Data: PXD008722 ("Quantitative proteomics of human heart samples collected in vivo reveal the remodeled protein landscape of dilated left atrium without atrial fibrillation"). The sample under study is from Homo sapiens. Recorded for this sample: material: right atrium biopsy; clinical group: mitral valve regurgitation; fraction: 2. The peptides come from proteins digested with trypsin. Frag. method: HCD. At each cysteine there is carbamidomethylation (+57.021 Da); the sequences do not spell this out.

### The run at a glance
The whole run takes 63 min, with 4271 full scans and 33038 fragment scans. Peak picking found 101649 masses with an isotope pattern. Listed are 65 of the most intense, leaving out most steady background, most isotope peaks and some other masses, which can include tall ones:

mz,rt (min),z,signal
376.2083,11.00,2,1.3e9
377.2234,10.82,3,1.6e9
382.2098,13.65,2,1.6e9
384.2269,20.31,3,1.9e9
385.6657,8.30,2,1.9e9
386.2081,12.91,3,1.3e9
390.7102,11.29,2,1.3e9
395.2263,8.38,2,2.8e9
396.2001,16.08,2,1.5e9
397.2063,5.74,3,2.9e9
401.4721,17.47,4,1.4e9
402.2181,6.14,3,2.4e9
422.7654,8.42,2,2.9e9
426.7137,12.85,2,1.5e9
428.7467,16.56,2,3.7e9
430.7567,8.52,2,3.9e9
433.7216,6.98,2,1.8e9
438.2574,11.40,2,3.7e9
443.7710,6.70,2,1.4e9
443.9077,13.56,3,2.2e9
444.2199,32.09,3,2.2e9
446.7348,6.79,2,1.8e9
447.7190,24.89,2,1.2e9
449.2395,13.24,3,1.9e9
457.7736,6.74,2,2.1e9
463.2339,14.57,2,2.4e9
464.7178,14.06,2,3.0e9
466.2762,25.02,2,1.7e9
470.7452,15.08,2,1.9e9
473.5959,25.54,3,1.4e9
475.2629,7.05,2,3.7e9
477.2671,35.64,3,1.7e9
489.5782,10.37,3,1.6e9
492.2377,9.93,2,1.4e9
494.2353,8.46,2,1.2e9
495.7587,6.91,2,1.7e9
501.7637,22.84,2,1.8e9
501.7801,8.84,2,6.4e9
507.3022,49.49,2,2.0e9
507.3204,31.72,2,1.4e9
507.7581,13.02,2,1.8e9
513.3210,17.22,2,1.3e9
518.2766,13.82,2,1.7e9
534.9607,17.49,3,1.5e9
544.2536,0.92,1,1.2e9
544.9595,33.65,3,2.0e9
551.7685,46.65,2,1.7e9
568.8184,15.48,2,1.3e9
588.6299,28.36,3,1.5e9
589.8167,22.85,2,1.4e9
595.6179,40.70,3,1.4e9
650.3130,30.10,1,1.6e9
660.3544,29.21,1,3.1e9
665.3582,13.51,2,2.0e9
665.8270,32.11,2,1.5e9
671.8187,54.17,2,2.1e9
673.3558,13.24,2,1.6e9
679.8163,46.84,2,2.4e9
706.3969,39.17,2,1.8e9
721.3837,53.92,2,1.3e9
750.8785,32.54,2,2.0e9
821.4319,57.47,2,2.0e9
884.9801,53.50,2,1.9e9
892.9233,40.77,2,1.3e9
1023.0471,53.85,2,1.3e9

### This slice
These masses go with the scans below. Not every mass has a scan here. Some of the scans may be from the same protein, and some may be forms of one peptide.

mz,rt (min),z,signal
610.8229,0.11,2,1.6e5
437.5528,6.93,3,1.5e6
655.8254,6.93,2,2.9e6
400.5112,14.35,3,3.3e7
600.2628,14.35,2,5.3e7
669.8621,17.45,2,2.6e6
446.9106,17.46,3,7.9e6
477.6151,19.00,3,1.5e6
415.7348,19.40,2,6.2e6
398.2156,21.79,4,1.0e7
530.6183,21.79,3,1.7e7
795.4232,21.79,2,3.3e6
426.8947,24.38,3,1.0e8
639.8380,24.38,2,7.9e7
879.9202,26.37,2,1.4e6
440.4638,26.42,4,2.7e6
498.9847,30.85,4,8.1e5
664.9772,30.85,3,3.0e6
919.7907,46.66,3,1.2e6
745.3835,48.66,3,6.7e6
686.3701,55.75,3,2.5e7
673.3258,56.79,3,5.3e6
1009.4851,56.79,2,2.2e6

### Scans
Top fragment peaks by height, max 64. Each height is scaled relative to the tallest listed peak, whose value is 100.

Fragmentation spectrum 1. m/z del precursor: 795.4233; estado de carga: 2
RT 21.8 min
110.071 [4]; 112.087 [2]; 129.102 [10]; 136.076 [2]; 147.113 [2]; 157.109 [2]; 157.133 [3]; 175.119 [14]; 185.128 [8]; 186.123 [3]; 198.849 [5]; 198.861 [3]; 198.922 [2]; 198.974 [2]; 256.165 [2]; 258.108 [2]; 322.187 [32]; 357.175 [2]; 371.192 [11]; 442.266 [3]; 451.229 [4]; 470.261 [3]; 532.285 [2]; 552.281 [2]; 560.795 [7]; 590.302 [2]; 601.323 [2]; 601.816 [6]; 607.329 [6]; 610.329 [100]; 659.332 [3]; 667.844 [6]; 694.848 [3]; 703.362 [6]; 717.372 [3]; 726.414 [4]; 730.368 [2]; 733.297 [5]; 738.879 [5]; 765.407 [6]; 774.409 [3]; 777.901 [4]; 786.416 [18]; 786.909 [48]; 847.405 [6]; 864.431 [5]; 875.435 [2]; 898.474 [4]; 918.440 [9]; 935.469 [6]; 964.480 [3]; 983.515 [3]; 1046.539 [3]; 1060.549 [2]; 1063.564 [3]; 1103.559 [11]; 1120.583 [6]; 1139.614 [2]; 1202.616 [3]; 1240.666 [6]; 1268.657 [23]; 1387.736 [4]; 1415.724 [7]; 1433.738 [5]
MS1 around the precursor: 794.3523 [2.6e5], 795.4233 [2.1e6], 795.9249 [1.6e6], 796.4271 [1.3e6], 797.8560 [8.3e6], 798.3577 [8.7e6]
Peptide call: LAADVGKAGAEREFR (near certain, 99%)
Ions assigned:
175.119 y1
322.187 y2
451.229 y3
607.329 y4
864.431 y7
935.469 y8
1063.564 y9
532.285 y9++
1120.583 y10
560.795 y10++
610.329 y11++
667.844 y12++
703.362 y13++
738.879 y14++
185.128 b2
256.165 b3
371.192 b4
470.261 b5
726.414 b8
983.515 b11
1139.614 b12
1268.657 b13
1415.724 b14
157.109 y1-H2O
590.302 y4-NH3
847.405 y7-NH3
918.440 y8-NH3
1046.539 y9-NH3
1103.559 y10-NH3
552.281 y10-NH3++
1202.616 y11-NH3
601.323 y11-H2O++
601.816 y11-NH3++
659.332 y12-NH3++
694.848 y13-NH3++
730.368 y14-NH3++
157.133 a2
442.266 a5
1240.666 a13
1387.736 a14
786.416 prec-H2O++
786.909 prec-NH3++
186.123 int GK
258.108 int AAD
357.175 int AADV
112.087 immonium R-NH3

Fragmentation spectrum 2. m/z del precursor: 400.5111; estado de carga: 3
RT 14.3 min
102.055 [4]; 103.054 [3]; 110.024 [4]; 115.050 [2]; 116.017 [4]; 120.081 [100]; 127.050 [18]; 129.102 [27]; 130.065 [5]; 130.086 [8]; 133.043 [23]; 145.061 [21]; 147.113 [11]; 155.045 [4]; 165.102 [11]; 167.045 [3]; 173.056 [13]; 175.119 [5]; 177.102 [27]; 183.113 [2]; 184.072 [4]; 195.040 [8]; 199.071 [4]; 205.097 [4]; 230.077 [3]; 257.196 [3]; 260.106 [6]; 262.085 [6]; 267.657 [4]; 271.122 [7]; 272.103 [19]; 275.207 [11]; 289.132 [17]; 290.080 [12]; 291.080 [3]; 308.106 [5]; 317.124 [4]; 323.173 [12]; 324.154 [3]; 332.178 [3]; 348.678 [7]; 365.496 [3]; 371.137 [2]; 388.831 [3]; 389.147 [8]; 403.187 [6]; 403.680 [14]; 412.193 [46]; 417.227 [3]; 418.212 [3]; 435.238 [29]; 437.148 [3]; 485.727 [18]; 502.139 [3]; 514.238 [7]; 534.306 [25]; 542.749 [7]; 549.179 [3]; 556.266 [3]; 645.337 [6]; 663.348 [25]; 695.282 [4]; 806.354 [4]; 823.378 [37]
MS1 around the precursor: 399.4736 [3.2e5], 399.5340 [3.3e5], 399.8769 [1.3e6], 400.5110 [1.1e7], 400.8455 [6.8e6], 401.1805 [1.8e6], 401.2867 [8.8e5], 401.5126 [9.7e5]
Peptide call: DGGFCEVCKK (near certain, 99%)
Ions assigned:
147.113 y1
275.207 y2
435.238 y3
534.306 y4
267.657 y4++
663.348 y5
332.178 y5++
823.378 y6
412.193 y6++
485.727 y7++
324.154 y7+++
514.238 y8++
542.749 y9++
173.056 b2
230.077 b3
129.102 y1-H2O
130.086 y1-NH3
257.196 y2-H2O
417.227 y3-H2O
418.212 y3-NH3
645.337 y5-H2O
323.173 y5-H2O++
806.354 y6-NH3
403.187 y6-H2O++
403.680 y6-NH3++
155.045 b2-H2O
145.061 a2
115.050 int GG
177.102 int GF-CO
205.097 int GF
260.106 int VC
262.085 int CE-CO
289.132 int CK
290.080 int CE
308.106 int FC
371.137 int CEV-H2O
389.147 int CEV
437.148 int FCE
549.179 int CEVC
102.055 immonium E
120.081 immonium F
133.043 immonium C(cam)

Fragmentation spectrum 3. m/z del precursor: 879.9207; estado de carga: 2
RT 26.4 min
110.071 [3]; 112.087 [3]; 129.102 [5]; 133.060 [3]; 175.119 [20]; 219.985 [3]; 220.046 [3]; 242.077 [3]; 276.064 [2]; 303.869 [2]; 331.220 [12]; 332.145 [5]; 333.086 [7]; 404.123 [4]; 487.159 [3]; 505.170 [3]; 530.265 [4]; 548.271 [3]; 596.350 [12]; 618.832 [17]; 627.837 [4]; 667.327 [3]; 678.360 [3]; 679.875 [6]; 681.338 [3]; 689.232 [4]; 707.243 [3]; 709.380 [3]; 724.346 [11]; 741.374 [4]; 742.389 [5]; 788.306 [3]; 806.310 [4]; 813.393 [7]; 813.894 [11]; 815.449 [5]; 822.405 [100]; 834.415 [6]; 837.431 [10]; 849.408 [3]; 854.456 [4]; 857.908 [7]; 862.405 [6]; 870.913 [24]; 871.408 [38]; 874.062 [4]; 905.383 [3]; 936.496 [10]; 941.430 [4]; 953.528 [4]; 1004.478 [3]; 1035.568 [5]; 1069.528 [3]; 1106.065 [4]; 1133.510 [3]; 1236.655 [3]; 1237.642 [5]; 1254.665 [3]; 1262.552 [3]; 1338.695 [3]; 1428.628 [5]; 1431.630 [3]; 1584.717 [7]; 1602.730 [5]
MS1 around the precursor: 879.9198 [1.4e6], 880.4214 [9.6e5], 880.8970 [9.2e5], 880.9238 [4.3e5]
Peptide call: DCGATW(ox)VVLGHSERR (very likely, 90%)
Ions assigned:
175.119 y1
331.220 y2
741.374 y6
854.456 y7
953.528 y8
1254.665 y10
627.837 y10++
678.360 y11++
742.389 y13++
822.405 y14++
276.064 b2
333.086 b3
404.123 b4
505.170 b5
707.243 b6
806.310 b7
905.383 b8
1428.628 b13
1584.717 b14
530.265 y4-NH3
667.327 y5-NH3
724.346 y6-NH3
837.431 y7-NH3
936.496 y8-NH3
1035.568 y9-NH3
1236.655 y10-H2O
1237.642 y10-NH3
618.832 y10-H2O++
1338.695 y11-NH3
813.393 y14-H2O++
813.894 y14-NH3++
487.159 b5-H2O
689.232 b6-H2O
788.306 b7-H2O
870.913 prec-H2O++
871.408 prec-NH3++
110.071 immonium H
112.087 immonium R-NH3

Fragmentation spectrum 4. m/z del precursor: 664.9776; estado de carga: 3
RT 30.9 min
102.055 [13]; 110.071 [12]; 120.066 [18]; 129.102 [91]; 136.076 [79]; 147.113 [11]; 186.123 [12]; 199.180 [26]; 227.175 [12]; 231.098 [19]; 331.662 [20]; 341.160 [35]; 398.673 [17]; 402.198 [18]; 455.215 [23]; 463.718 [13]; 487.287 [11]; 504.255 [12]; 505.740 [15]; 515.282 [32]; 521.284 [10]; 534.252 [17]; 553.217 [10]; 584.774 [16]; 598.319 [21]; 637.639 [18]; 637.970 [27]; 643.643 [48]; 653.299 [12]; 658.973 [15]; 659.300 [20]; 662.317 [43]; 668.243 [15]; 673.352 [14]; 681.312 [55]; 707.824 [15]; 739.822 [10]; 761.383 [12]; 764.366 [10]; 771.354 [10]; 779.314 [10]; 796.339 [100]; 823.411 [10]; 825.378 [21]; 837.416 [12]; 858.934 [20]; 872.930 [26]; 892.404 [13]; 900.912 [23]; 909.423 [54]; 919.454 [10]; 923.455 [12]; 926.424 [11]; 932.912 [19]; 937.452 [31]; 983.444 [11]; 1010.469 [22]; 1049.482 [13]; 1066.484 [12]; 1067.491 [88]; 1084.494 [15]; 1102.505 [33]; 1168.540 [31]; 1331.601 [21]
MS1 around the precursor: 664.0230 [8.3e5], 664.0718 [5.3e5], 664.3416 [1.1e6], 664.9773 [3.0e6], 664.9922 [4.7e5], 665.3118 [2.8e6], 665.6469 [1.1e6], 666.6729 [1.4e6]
Peptide call: KGTDIM(ox)YTGTLDCW(diox)RK (very likely, 90%)
Ions assigned:
147.113 y1
521.284 y3
681.312 y4
341.160 y4++
796.339 y5
398.673 y5++
909.423 y6
455.215 y6++
1010.469 y7
505.740 y7++
1067.491 y8
534.252 y8++
1168.540 y9
584.774 y9++
1331.601 y10
739.822 y11++
932.912 y15++
186.123 b2
402.198 b4
515.282 b5
662.317 b6
331.662 b6++
825.378 b7
926.424 b8
463.718 b8++
983.444 b9
1084.494 b10
129.102 y1-H2O
504.255 y3-NH3
779.314 y5-NH3
892.404 y6-NH3
1049.482 y8-H2O
707.824 y11-CH4SO++
900.912 y15-CH4SO++
598.319 b6-CH4SO
761.383 b7-CH4SO
919.454 b9-CH4SO
1066.484 b10-H2O
487.287 a5
643.643 prec-CH4SO+++
658.973 prec-H2O+++
659.300 prec-NH3+++
136.076 immonium Y

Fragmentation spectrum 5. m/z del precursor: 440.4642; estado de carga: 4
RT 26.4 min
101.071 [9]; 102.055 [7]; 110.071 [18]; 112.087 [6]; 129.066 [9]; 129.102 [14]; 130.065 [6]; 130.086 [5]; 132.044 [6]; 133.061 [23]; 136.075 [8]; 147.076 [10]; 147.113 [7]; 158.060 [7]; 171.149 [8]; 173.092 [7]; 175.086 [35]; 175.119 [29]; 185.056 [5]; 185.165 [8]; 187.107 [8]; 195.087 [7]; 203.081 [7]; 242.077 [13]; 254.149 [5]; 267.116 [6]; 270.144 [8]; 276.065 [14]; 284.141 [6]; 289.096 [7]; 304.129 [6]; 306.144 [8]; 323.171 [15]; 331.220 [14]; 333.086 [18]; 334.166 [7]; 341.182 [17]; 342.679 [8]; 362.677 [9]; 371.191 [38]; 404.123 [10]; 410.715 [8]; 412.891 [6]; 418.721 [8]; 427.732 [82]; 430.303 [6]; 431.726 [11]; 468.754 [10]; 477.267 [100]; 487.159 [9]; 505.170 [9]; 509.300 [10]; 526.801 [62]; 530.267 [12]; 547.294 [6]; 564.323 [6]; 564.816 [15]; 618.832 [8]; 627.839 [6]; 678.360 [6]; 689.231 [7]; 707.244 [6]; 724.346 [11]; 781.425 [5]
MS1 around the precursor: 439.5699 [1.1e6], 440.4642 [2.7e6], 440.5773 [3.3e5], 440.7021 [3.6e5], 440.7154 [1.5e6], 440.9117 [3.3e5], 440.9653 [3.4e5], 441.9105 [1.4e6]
The same neutral mass as scan 3, at another charge and at about the same time. Shared peaks include scan 3's b3, b4, b5, b6, y1, y2, y10++ and y11++.
Peptide call: DCGATW(ox)VVLGHSERR (very likely, 90%)
Ions assigned:
175.119 y1
331.220 y2
547.294 y4
342.679 y5++
371.191 y6++
427.732 y7++
477.267 y8++
526.801 y9++
627.839 y10++
678.360 y11++
276.065 b2
333.086 b3
404.123 b4
505.170 b5
707.244 b6
530.267 y4-NH3
334.166 y5-NH3++
724.346 y6-NH3
362.677 y6-NH3++
468.754 y8-NH3++
618.832 y10-H2O++
487.159 b5-H2O
689.231 b6-H2O
101.071 int GA-CO
129.066 int GA
173.092 int AT
195.087 int GH
289.096 int CGA
304.129 int TW(ox)
102.055 immonium E
110.071 immonium H
112.087 immonium R-NH3

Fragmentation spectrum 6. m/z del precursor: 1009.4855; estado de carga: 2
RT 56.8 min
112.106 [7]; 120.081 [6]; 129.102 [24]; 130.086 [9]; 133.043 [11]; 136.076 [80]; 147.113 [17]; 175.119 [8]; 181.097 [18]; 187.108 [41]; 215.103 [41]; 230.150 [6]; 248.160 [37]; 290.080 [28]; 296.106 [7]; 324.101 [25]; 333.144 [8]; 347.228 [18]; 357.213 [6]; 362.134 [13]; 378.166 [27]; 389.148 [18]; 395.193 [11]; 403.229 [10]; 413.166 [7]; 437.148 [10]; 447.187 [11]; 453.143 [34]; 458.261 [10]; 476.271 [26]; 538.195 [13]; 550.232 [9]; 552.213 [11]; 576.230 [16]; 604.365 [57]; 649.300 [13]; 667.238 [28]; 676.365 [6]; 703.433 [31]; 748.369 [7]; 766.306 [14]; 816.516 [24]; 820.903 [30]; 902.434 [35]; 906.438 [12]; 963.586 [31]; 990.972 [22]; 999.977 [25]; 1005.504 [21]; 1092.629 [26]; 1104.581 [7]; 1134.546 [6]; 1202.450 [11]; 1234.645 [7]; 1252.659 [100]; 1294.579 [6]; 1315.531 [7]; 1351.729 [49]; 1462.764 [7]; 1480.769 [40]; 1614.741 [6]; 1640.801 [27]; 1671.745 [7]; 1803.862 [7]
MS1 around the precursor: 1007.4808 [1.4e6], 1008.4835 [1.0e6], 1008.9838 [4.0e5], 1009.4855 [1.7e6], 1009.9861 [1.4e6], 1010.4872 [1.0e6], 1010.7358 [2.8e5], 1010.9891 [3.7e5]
Peptide call: DVYCEVCEFLVKEVTK (near certain, 99%)
Ions assigned:
147.113 y1
248.160 y2
347.228 y3
476.271 y4
604.365 y5
703.433 y6
816.516 y7
963.586 y8
1092.629 y9
1252.659 y10
1351.729 y11
676.365 y11++
1480.769 y12
1640.801 y13
820.903 y13++
1803.862 y14
902.434 y14++
215.103 b2
378.166 b3
538.195 b4
667.238 b5
766.306 b6
1202.450 b9
1315.531 b10
1671.745 b13
129.102 y1-H2O
130.086 y1-NH3
230.150 y2-H2O
458.261 y4-H2O
1234.645 y10-H2O
1462.764 y12-H2O
187.108 a2
290.080 int CE
296.106 int YC-CO
324.101 int YC
357.213 int VKE
389.148 int CEV
437.148 int CEF
453.143 int YCE
550.232 int CEFL
552.213 int VYCE
120.081 immonium F
133.043 immonium C(cam)
136.076 immonium Y

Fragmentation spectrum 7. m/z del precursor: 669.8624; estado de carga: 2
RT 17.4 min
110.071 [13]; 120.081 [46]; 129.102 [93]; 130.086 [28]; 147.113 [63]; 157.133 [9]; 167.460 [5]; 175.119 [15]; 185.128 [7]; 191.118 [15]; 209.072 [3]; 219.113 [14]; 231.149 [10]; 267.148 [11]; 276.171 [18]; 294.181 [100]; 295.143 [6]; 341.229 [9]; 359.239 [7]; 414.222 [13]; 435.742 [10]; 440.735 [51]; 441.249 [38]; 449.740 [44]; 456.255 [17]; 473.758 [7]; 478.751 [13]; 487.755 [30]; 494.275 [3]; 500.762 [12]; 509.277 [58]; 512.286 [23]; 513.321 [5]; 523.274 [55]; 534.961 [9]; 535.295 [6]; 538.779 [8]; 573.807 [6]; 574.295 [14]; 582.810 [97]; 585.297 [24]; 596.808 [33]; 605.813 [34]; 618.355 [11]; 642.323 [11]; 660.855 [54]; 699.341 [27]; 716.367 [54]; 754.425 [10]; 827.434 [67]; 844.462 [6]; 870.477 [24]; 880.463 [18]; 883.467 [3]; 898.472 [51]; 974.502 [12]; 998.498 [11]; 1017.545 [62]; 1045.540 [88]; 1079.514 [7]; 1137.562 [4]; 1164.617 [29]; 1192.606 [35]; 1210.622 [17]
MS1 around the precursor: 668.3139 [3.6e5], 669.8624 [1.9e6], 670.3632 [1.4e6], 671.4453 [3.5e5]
Peptide call: IARDEGGKAFFK (near certain, 99%)
Ions assigned:
147.113 y1
294.181 y2
441.249 y3
512.286 y4
754.425 y7
883.467 y8
998.498 y9
185.128 b2
341.229 b3
456.255 b4
585.297 b5
642.323 b6
699.341 b7
827.434 b8
414.222 b8++
898.472 b9
449.740 b9++
1045.540 b10
523.274 b10++
1192.606 b11
596.808 b11++
129.102 y1-H2O
130.086 y1-NH3
276.171 y2-H2O
494.275 y4-H2O
1137.562 y10-NH3
880.463 b9-H2O
440.735 b9-H2O++
157.133 a2
870.477 a9
1017.545 a10
1164.617 a11
660.855 prec-H2O++
191.118 int AF-CO
219.113 int AF
267.148 int FF-CO
295.143 int FF
120.081 immonium F

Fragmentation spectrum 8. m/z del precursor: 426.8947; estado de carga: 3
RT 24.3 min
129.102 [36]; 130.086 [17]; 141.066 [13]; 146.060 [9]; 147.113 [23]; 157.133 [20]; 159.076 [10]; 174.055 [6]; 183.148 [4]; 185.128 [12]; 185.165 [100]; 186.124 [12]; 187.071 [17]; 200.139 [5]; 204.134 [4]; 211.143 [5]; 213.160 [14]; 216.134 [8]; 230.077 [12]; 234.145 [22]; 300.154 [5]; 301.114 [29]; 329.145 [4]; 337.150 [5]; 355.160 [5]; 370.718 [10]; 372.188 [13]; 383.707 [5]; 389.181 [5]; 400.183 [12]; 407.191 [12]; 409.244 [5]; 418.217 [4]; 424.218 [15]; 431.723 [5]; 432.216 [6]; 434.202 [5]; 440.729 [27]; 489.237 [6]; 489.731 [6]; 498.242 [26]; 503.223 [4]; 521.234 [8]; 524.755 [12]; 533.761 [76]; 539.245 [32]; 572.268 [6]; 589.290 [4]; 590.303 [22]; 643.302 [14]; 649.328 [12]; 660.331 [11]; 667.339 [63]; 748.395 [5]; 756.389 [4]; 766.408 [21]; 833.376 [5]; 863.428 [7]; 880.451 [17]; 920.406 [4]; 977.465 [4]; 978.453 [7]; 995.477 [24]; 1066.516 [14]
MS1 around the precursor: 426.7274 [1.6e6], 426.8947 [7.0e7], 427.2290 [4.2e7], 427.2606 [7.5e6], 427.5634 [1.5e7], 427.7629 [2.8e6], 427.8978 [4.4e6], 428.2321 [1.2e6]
Peptide call: VIADNVKDW(kyn)SK (very likely, 90%)
Ions assigned:
147.113 y1
234.145 y2
424.218 y3
539.245 y4
667.339 y5
766.408 y6
383.707 y6++
880.451 y7
440.729 y7++
995.477 y8
498.242 y8++
1066.516 y9
533.761 y9++
590.303 y10++
213.160 b2
370.718 b7++
129.102 y1-H2O
130.086 y1-NH3
216.134 y2-H2O
407.191 y3-NH3
521.234 y4-H2O
649.328 y5-H2O
748.395 y6-H2O
863.428 y7-NH3
431.723 y7-H2O++
432.216 y7-NH3++
977.465 y8-H2O
978.453 y8-NH3
489.237 y8-H2O++
489.731 y8-NH3++
524.755 y9-H2O++
185.165 a2
157.133 int IA-CO
159.076 int AD-CO
185.128 int IA
187.071 int AD
230.077 int DN
300.154 int IAD
301.114 int ADN
329.145 int DNV
400.183 int ADNV
434.202 int KDW(kyn)

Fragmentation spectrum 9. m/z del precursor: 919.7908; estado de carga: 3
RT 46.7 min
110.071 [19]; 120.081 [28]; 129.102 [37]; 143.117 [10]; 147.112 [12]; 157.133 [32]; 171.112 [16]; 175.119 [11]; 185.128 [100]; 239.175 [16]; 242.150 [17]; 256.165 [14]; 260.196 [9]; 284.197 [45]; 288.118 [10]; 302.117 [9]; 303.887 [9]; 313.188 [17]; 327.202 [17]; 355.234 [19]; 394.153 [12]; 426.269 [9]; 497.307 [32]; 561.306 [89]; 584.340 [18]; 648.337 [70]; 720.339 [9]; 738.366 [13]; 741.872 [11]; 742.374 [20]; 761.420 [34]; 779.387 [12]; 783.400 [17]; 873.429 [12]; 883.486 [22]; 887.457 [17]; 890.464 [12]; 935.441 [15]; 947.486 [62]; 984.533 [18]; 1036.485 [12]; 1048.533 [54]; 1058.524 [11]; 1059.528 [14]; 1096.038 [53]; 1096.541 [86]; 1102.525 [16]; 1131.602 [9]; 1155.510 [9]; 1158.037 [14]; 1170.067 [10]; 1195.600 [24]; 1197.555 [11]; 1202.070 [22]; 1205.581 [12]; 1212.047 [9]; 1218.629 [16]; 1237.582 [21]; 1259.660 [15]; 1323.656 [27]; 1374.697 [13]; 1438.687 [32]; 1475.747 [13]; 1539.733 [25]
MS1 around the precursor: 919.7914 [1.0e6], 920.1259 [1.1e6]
Peptide call: IAVAAQNCYKVTN(deam)GAFTGEISPGM(ox)IK (toss-up, 55%); alternatively IAVAAQNCYKVTN(deam)GAFTGEISP(ox)GMIK (toss-up, 45%)
Ions assigned, taking the likeliest candidate:
147.112 y1
260.196 y2
561.306 y5
648.337 y6
761.420 y7
890.464 y8
947.486 y9
1048.533 y10
1195.600 y11
1323.656 y13
1438.687 y14
1539.733 y15
1102.525 y20++
1202.070 y22++
1237.582 y23++
185.128 b2
284.197 b3
355.234 b4
426.269 b5
1218.629 b11
129.102 y1-H2O
497.307 y5-CH4SO
584.340 y6-CH4SO
873.429 y8-NH3
883.486 y9-CH4SO
984.533 y10-CH4SO
1131.602 y11-CH4SO
1259.660 y13-CH4SO
1374.697 y14-CH4SO
1036.485 y19-H2O++
1158.037 y21-NH3++
1170.067 y22-CH4SO++
1205.581 y23-CH4SO++
157.133 a2
143.117 int AV-CO
171.112 int AV
242.150 int AVA
288.118 int TGE
302.117 int PGM(ox)
313.188 int AVAA
120.081 immonium F

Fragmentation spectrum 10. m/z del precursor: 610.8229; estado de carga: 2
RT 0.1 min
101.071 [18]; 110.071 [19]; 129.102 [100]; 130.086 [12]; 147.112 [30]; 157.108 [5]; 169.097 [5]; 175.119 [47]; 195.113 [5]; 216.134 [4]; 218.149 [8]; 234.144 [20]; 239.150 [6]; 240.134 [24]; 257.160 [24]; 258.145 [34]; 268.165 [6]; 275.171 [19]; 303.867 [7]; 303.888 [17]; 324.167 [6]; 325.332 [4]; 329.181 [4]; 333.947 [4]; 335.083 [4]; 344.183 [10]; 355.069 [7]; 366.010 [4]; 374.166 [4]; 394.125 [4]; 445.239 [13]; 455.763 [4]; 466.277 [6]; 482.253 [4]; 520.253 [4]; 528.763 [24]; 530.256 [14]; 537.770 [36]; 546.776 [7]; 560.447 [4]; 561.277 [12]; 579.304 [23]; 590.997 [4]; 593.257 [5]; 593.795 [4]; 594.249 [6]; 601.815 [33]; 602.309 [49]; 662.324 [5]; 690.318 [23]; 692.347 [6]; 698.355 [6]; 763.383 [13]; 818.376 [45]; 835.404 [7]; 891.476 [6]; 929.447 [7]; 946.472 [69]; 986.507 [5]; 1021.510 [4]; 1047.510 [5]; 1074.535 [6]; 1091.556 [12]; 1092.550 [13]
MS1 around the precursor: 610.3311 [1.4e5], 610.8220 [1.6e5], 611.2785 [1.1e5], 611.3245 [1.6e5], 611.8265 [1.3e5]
Peptide call: RQFEEQKQK (near certain, 99%)
Ions assigned:
147.112 y1
275.171 y2
561.277 b4
690.318 b5
818.376 b6
946.472 b7
1074.535 b8
537.770 b8++
129.102 y1-H2O
130.086 y1-NH3
257.160 y2-H2O
258.145 y2-NH3
1047.510 y8-NH3
929.447 b7-NH3
528.763 b8-H2O++
662.324 a5
601.815 prec-H2O++
602.309 prec-NH3++
101.071 immonium Q

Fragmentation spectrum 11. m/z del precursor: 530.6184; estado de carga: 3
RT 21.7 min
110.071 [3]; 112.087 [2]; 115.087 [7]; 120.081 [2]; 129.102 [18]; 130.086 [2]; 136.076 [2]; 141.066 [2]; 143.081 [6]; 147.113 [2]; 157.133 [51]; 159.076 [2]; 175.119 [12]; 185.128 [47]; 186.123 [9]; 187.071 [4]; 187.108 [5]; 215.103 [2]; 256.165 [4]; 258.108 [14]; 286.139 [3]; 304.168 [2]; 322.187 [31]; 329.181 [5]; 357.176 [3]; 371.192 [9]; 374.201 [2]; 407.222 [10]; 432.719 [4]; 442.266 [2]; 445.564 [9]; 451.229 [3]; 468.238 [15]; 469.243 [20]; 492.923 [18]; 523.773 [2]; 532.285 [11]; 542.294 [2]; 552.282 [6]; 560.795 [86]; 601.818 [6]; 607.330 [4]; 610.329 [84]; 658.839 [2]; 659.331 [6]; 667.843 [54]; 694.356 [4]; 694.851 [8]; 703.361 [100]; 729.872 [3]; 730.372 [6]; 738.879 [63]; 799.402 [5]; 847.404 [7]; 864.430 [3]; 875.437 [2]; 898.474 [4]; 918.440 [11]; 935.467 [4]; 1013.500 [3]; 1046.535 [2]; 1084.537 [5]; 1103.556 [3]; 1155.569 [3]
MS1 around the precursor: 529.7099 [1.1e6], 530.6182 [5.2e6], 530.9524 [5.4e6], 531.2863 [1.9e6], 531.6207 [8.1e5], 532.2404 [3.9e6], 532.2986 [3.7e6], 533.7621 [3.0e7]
Same neutral mass as scan 1, in a different charge state and at about the same time. Recurring here: that scan's y7, y8, y9++, y10++, y11++, y12++, y13++ and y14++.
Peptide call: LAADVGKAGAEREFR (near certain, 99%)
Ions assigned:
175.119 y1
322.187 y2
451.229 y3
607.330 y4
304.168 y4++
864.430 y7
432.719 y7++
935.467 y8
468.238 y8++
532.285 y9++
560.795 y10++
610.329 y11++
667.843 y12++
445.564 y12+++
703.361 y13++
469.243 y13+++
738.879 y14++
492.923 y14+++
185.128 b2
256.165 b3
371.192 b4
847.404 y7-NH3
918.440 y8-NH3
1046.535 y9-NH3
523.773 y9-NH3++
1103.556 y10-NH3
552.282 y10-NH3++
601.818 y11-NH3++
658.839 y12-H2O++
659.331 y12-NH3++
694.356 y13-H2O++
694.851 y13-NH3++
729.872 y14-H2O++
730.372 y14-NH3++
157.133 a2
115.087 int AA-CO
143.081 int AA
159.076 int AD-CO
186.123 int GK
187.071 int AD
187.108 int DV-CO
215.103 int DV
258.108 int AAD
286.139 int ADV
357.176 int AADV
112.087 immonium R-NH3
120.081 immonium F

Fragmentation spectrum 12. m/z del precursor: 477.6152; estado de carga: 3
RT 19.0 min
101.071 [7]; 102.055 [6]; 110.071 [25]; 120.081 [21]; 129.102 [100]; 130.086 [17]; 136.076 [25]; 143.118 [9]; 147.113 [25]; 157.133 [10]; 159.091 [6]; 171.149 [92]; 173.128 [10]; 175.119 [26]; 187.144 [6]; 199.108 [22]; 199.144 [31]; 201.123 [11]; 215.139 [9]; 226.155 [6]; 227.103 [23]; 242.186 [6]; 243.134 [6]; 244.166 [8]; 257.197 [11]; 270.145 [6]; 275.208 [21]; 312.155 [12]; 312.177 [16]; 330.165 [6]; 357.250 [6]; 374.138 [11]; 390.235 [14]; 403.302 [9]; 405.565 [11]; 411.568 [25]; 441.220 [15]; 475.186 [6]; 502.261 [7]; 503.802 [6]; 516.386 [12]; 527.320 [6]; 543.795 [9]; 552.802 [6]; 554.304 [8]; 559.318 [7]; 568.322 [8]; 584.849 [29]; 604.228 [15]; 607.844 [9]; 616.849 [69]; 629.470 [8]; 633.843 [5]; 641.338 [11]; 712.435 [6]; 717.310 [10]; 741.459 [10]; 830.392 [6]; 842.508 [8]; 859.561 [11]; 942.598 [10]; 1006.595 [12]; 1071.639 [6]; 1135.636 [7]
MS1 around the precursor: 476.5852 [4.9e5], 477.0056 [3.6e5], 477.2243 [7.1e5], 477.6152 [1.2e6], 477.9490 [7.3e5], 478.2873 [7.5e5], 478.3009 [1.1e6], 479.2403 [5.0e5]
Peptide call: VVPEM(ox)TEILKKK (near certain, 99%)
Ions assigned:
147.113 y1
275.208 y2
403.302 y3
516.386 y4
629.470 y5
859.561 y7
1006.595 y8
503.802 y8++
1135.636 y9
568.322 y9++
616.849 y10++
411.568 y10+++
199.144 b2
129.102 y1-H2O
130.086 y1-NH3
257.197 y2-H2O
942.598 y8-CH4SO
1071.639 y9-CH4SO
559.318 y9-H2O++
584.849 y10-CH4SO++
607.844 y10-H2O++
171.149 a2
374.138 int PEM(ox)
475.186 int PEM(ox)T
604.228 int PEM(ox)TE
717.310 int PEM(ox)TEI
102.055 immonium E

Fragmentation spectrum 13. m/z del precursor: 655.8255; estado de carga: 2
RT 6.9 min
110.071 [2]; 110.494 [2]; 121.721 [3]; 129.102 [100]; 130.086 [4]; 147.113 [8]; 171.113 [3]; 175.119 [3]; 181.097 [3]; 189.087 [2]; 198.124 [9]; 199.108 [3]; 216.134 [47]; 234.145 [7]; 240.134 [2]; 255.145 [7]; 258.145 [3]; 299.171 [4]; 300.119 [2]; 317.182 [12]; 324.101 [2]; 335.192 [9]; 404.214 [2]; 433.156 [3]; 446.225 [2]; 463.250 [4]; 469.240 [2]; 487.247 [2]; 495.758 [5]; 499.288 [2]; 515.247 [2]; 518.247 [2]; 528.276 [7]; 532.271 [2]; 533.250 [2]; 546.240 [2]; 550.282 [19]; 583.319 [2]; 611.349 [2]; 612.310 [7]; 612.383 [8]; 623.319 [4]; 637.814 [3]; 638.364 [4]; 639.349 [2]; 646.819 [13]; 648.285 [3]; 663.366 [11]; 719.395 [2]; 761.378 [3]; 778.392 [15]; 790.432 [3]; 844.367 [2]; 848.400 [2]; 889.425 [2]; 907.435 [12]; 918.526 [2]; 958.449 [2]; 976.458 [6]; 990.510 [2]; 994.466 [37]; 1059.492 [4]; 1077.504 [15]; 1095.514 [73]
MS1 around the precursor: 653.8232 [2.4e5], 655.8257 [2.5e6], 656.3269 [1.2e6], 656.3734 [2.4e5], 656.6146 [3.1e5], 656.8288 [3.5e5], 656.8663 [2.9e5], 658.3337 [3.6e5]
Peptide call: SKTSEDISQTSK (near certain, 99%)
Ions assigned:
147.113 y1
234.145 y2
335.192 y3
463.250 y4
550.282 y5
663.366 y6
778.392 y7
907.435 y8
994.466 y9
1095.514 y10
612.310 y11++
216.134 b2
317.182 b3
404.214 b4
648.285 b6
848.400 b8
976.458 b9
1077.504 b10
129.102 y1-H2O
130.086 y1-NH3
446.225 y4-NH3
532.271 y5-H2O
889.425 y8-H2O
198.124 b2-H2O
199.108 b2-NH3
299.171 b3-H2O
515.247 b5-H2O
958.449 b9-H2O
1059.492 b10-H2O
646.819 prec-H2O++
189.087 int TS
433.156 int TSED

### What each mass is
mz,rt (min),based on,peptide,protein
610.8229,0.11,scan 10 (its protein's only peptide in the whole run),RQFEEQKQK,SYNRG (rests on one peptide)
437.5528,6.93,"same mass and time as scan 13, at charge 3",SKTSEDISQTSK,ABLIM3
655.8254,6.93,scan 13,SKTSEDISQTSK,ABLIM3
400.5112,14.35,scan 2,DGGFCEVCKK,PSAP
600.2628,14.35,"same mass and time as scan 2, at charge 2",DGGFCEVCKK,PSAP
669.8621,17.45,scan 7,IARDEGGKAFFK,SLC25A5
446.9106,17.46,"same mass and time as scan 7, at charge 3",IARDEGGKAFFK,SLC25A5
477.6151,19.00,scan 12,VVPEM(ox)TEILKKK,ETFA
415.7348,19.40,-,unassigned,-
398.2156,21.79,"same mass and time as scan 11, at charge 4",LAADVGKAGAEREFR,SLC25A5
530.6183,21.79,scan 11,LAADVGKAGAEREFR,SLC25A5
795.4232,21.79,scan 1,LAADVGKAGAEREFR,SLC25A5
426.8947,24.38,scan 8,VIADNVKDW(kyn)SK,TPI1
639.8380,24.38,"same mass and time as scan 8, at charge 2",VIADNVKDW(kyn)SK,TPI1
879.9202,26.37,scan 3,DCGATW(ox)VVLGHSERR,TPI1
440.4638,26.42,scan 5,DCGATW(ox)VVLGHSERR,TPI1
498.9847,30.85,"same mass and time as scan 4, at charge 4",KGTDIM(ox)YTGTLDCW(diox)RK,SLC25A5
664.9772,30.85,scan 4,KGTDIM(ox)YTGTLDCW(diox)RK,SLC25A5
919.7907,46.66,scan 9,IAVAAQNCYKVTN(deam)GAFTGEISPGM(ox)IK (site uncertain),TPI1
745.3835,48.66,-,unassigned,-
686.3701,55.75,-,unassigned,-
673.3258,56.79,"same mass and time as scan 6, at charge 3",DVYCEVCEFLVKEVTK,PSAP
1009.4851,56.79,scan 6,DVYCEVCEFLVKEVTK,PSAP

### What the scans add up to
- Scans 1, 4, 7 and 11: 3 peptides of ADP/ATP translocase 2 (SLC25A5, P05141). These scans cover residues 141-155 and 245-272 of its 298 residues.
- Scans 2 and 6: 2 peptides of Prosaposin (PSAP, P07602). These scans cover residues 312-327 and 405-414 of its 524 residues.
- Scans 3, 5, 8 and 9: 3 peptides of Triosephosphate isomerase (TPI1, P60174). These scans cover residues 60-100 and 150-160 of its 249 residues.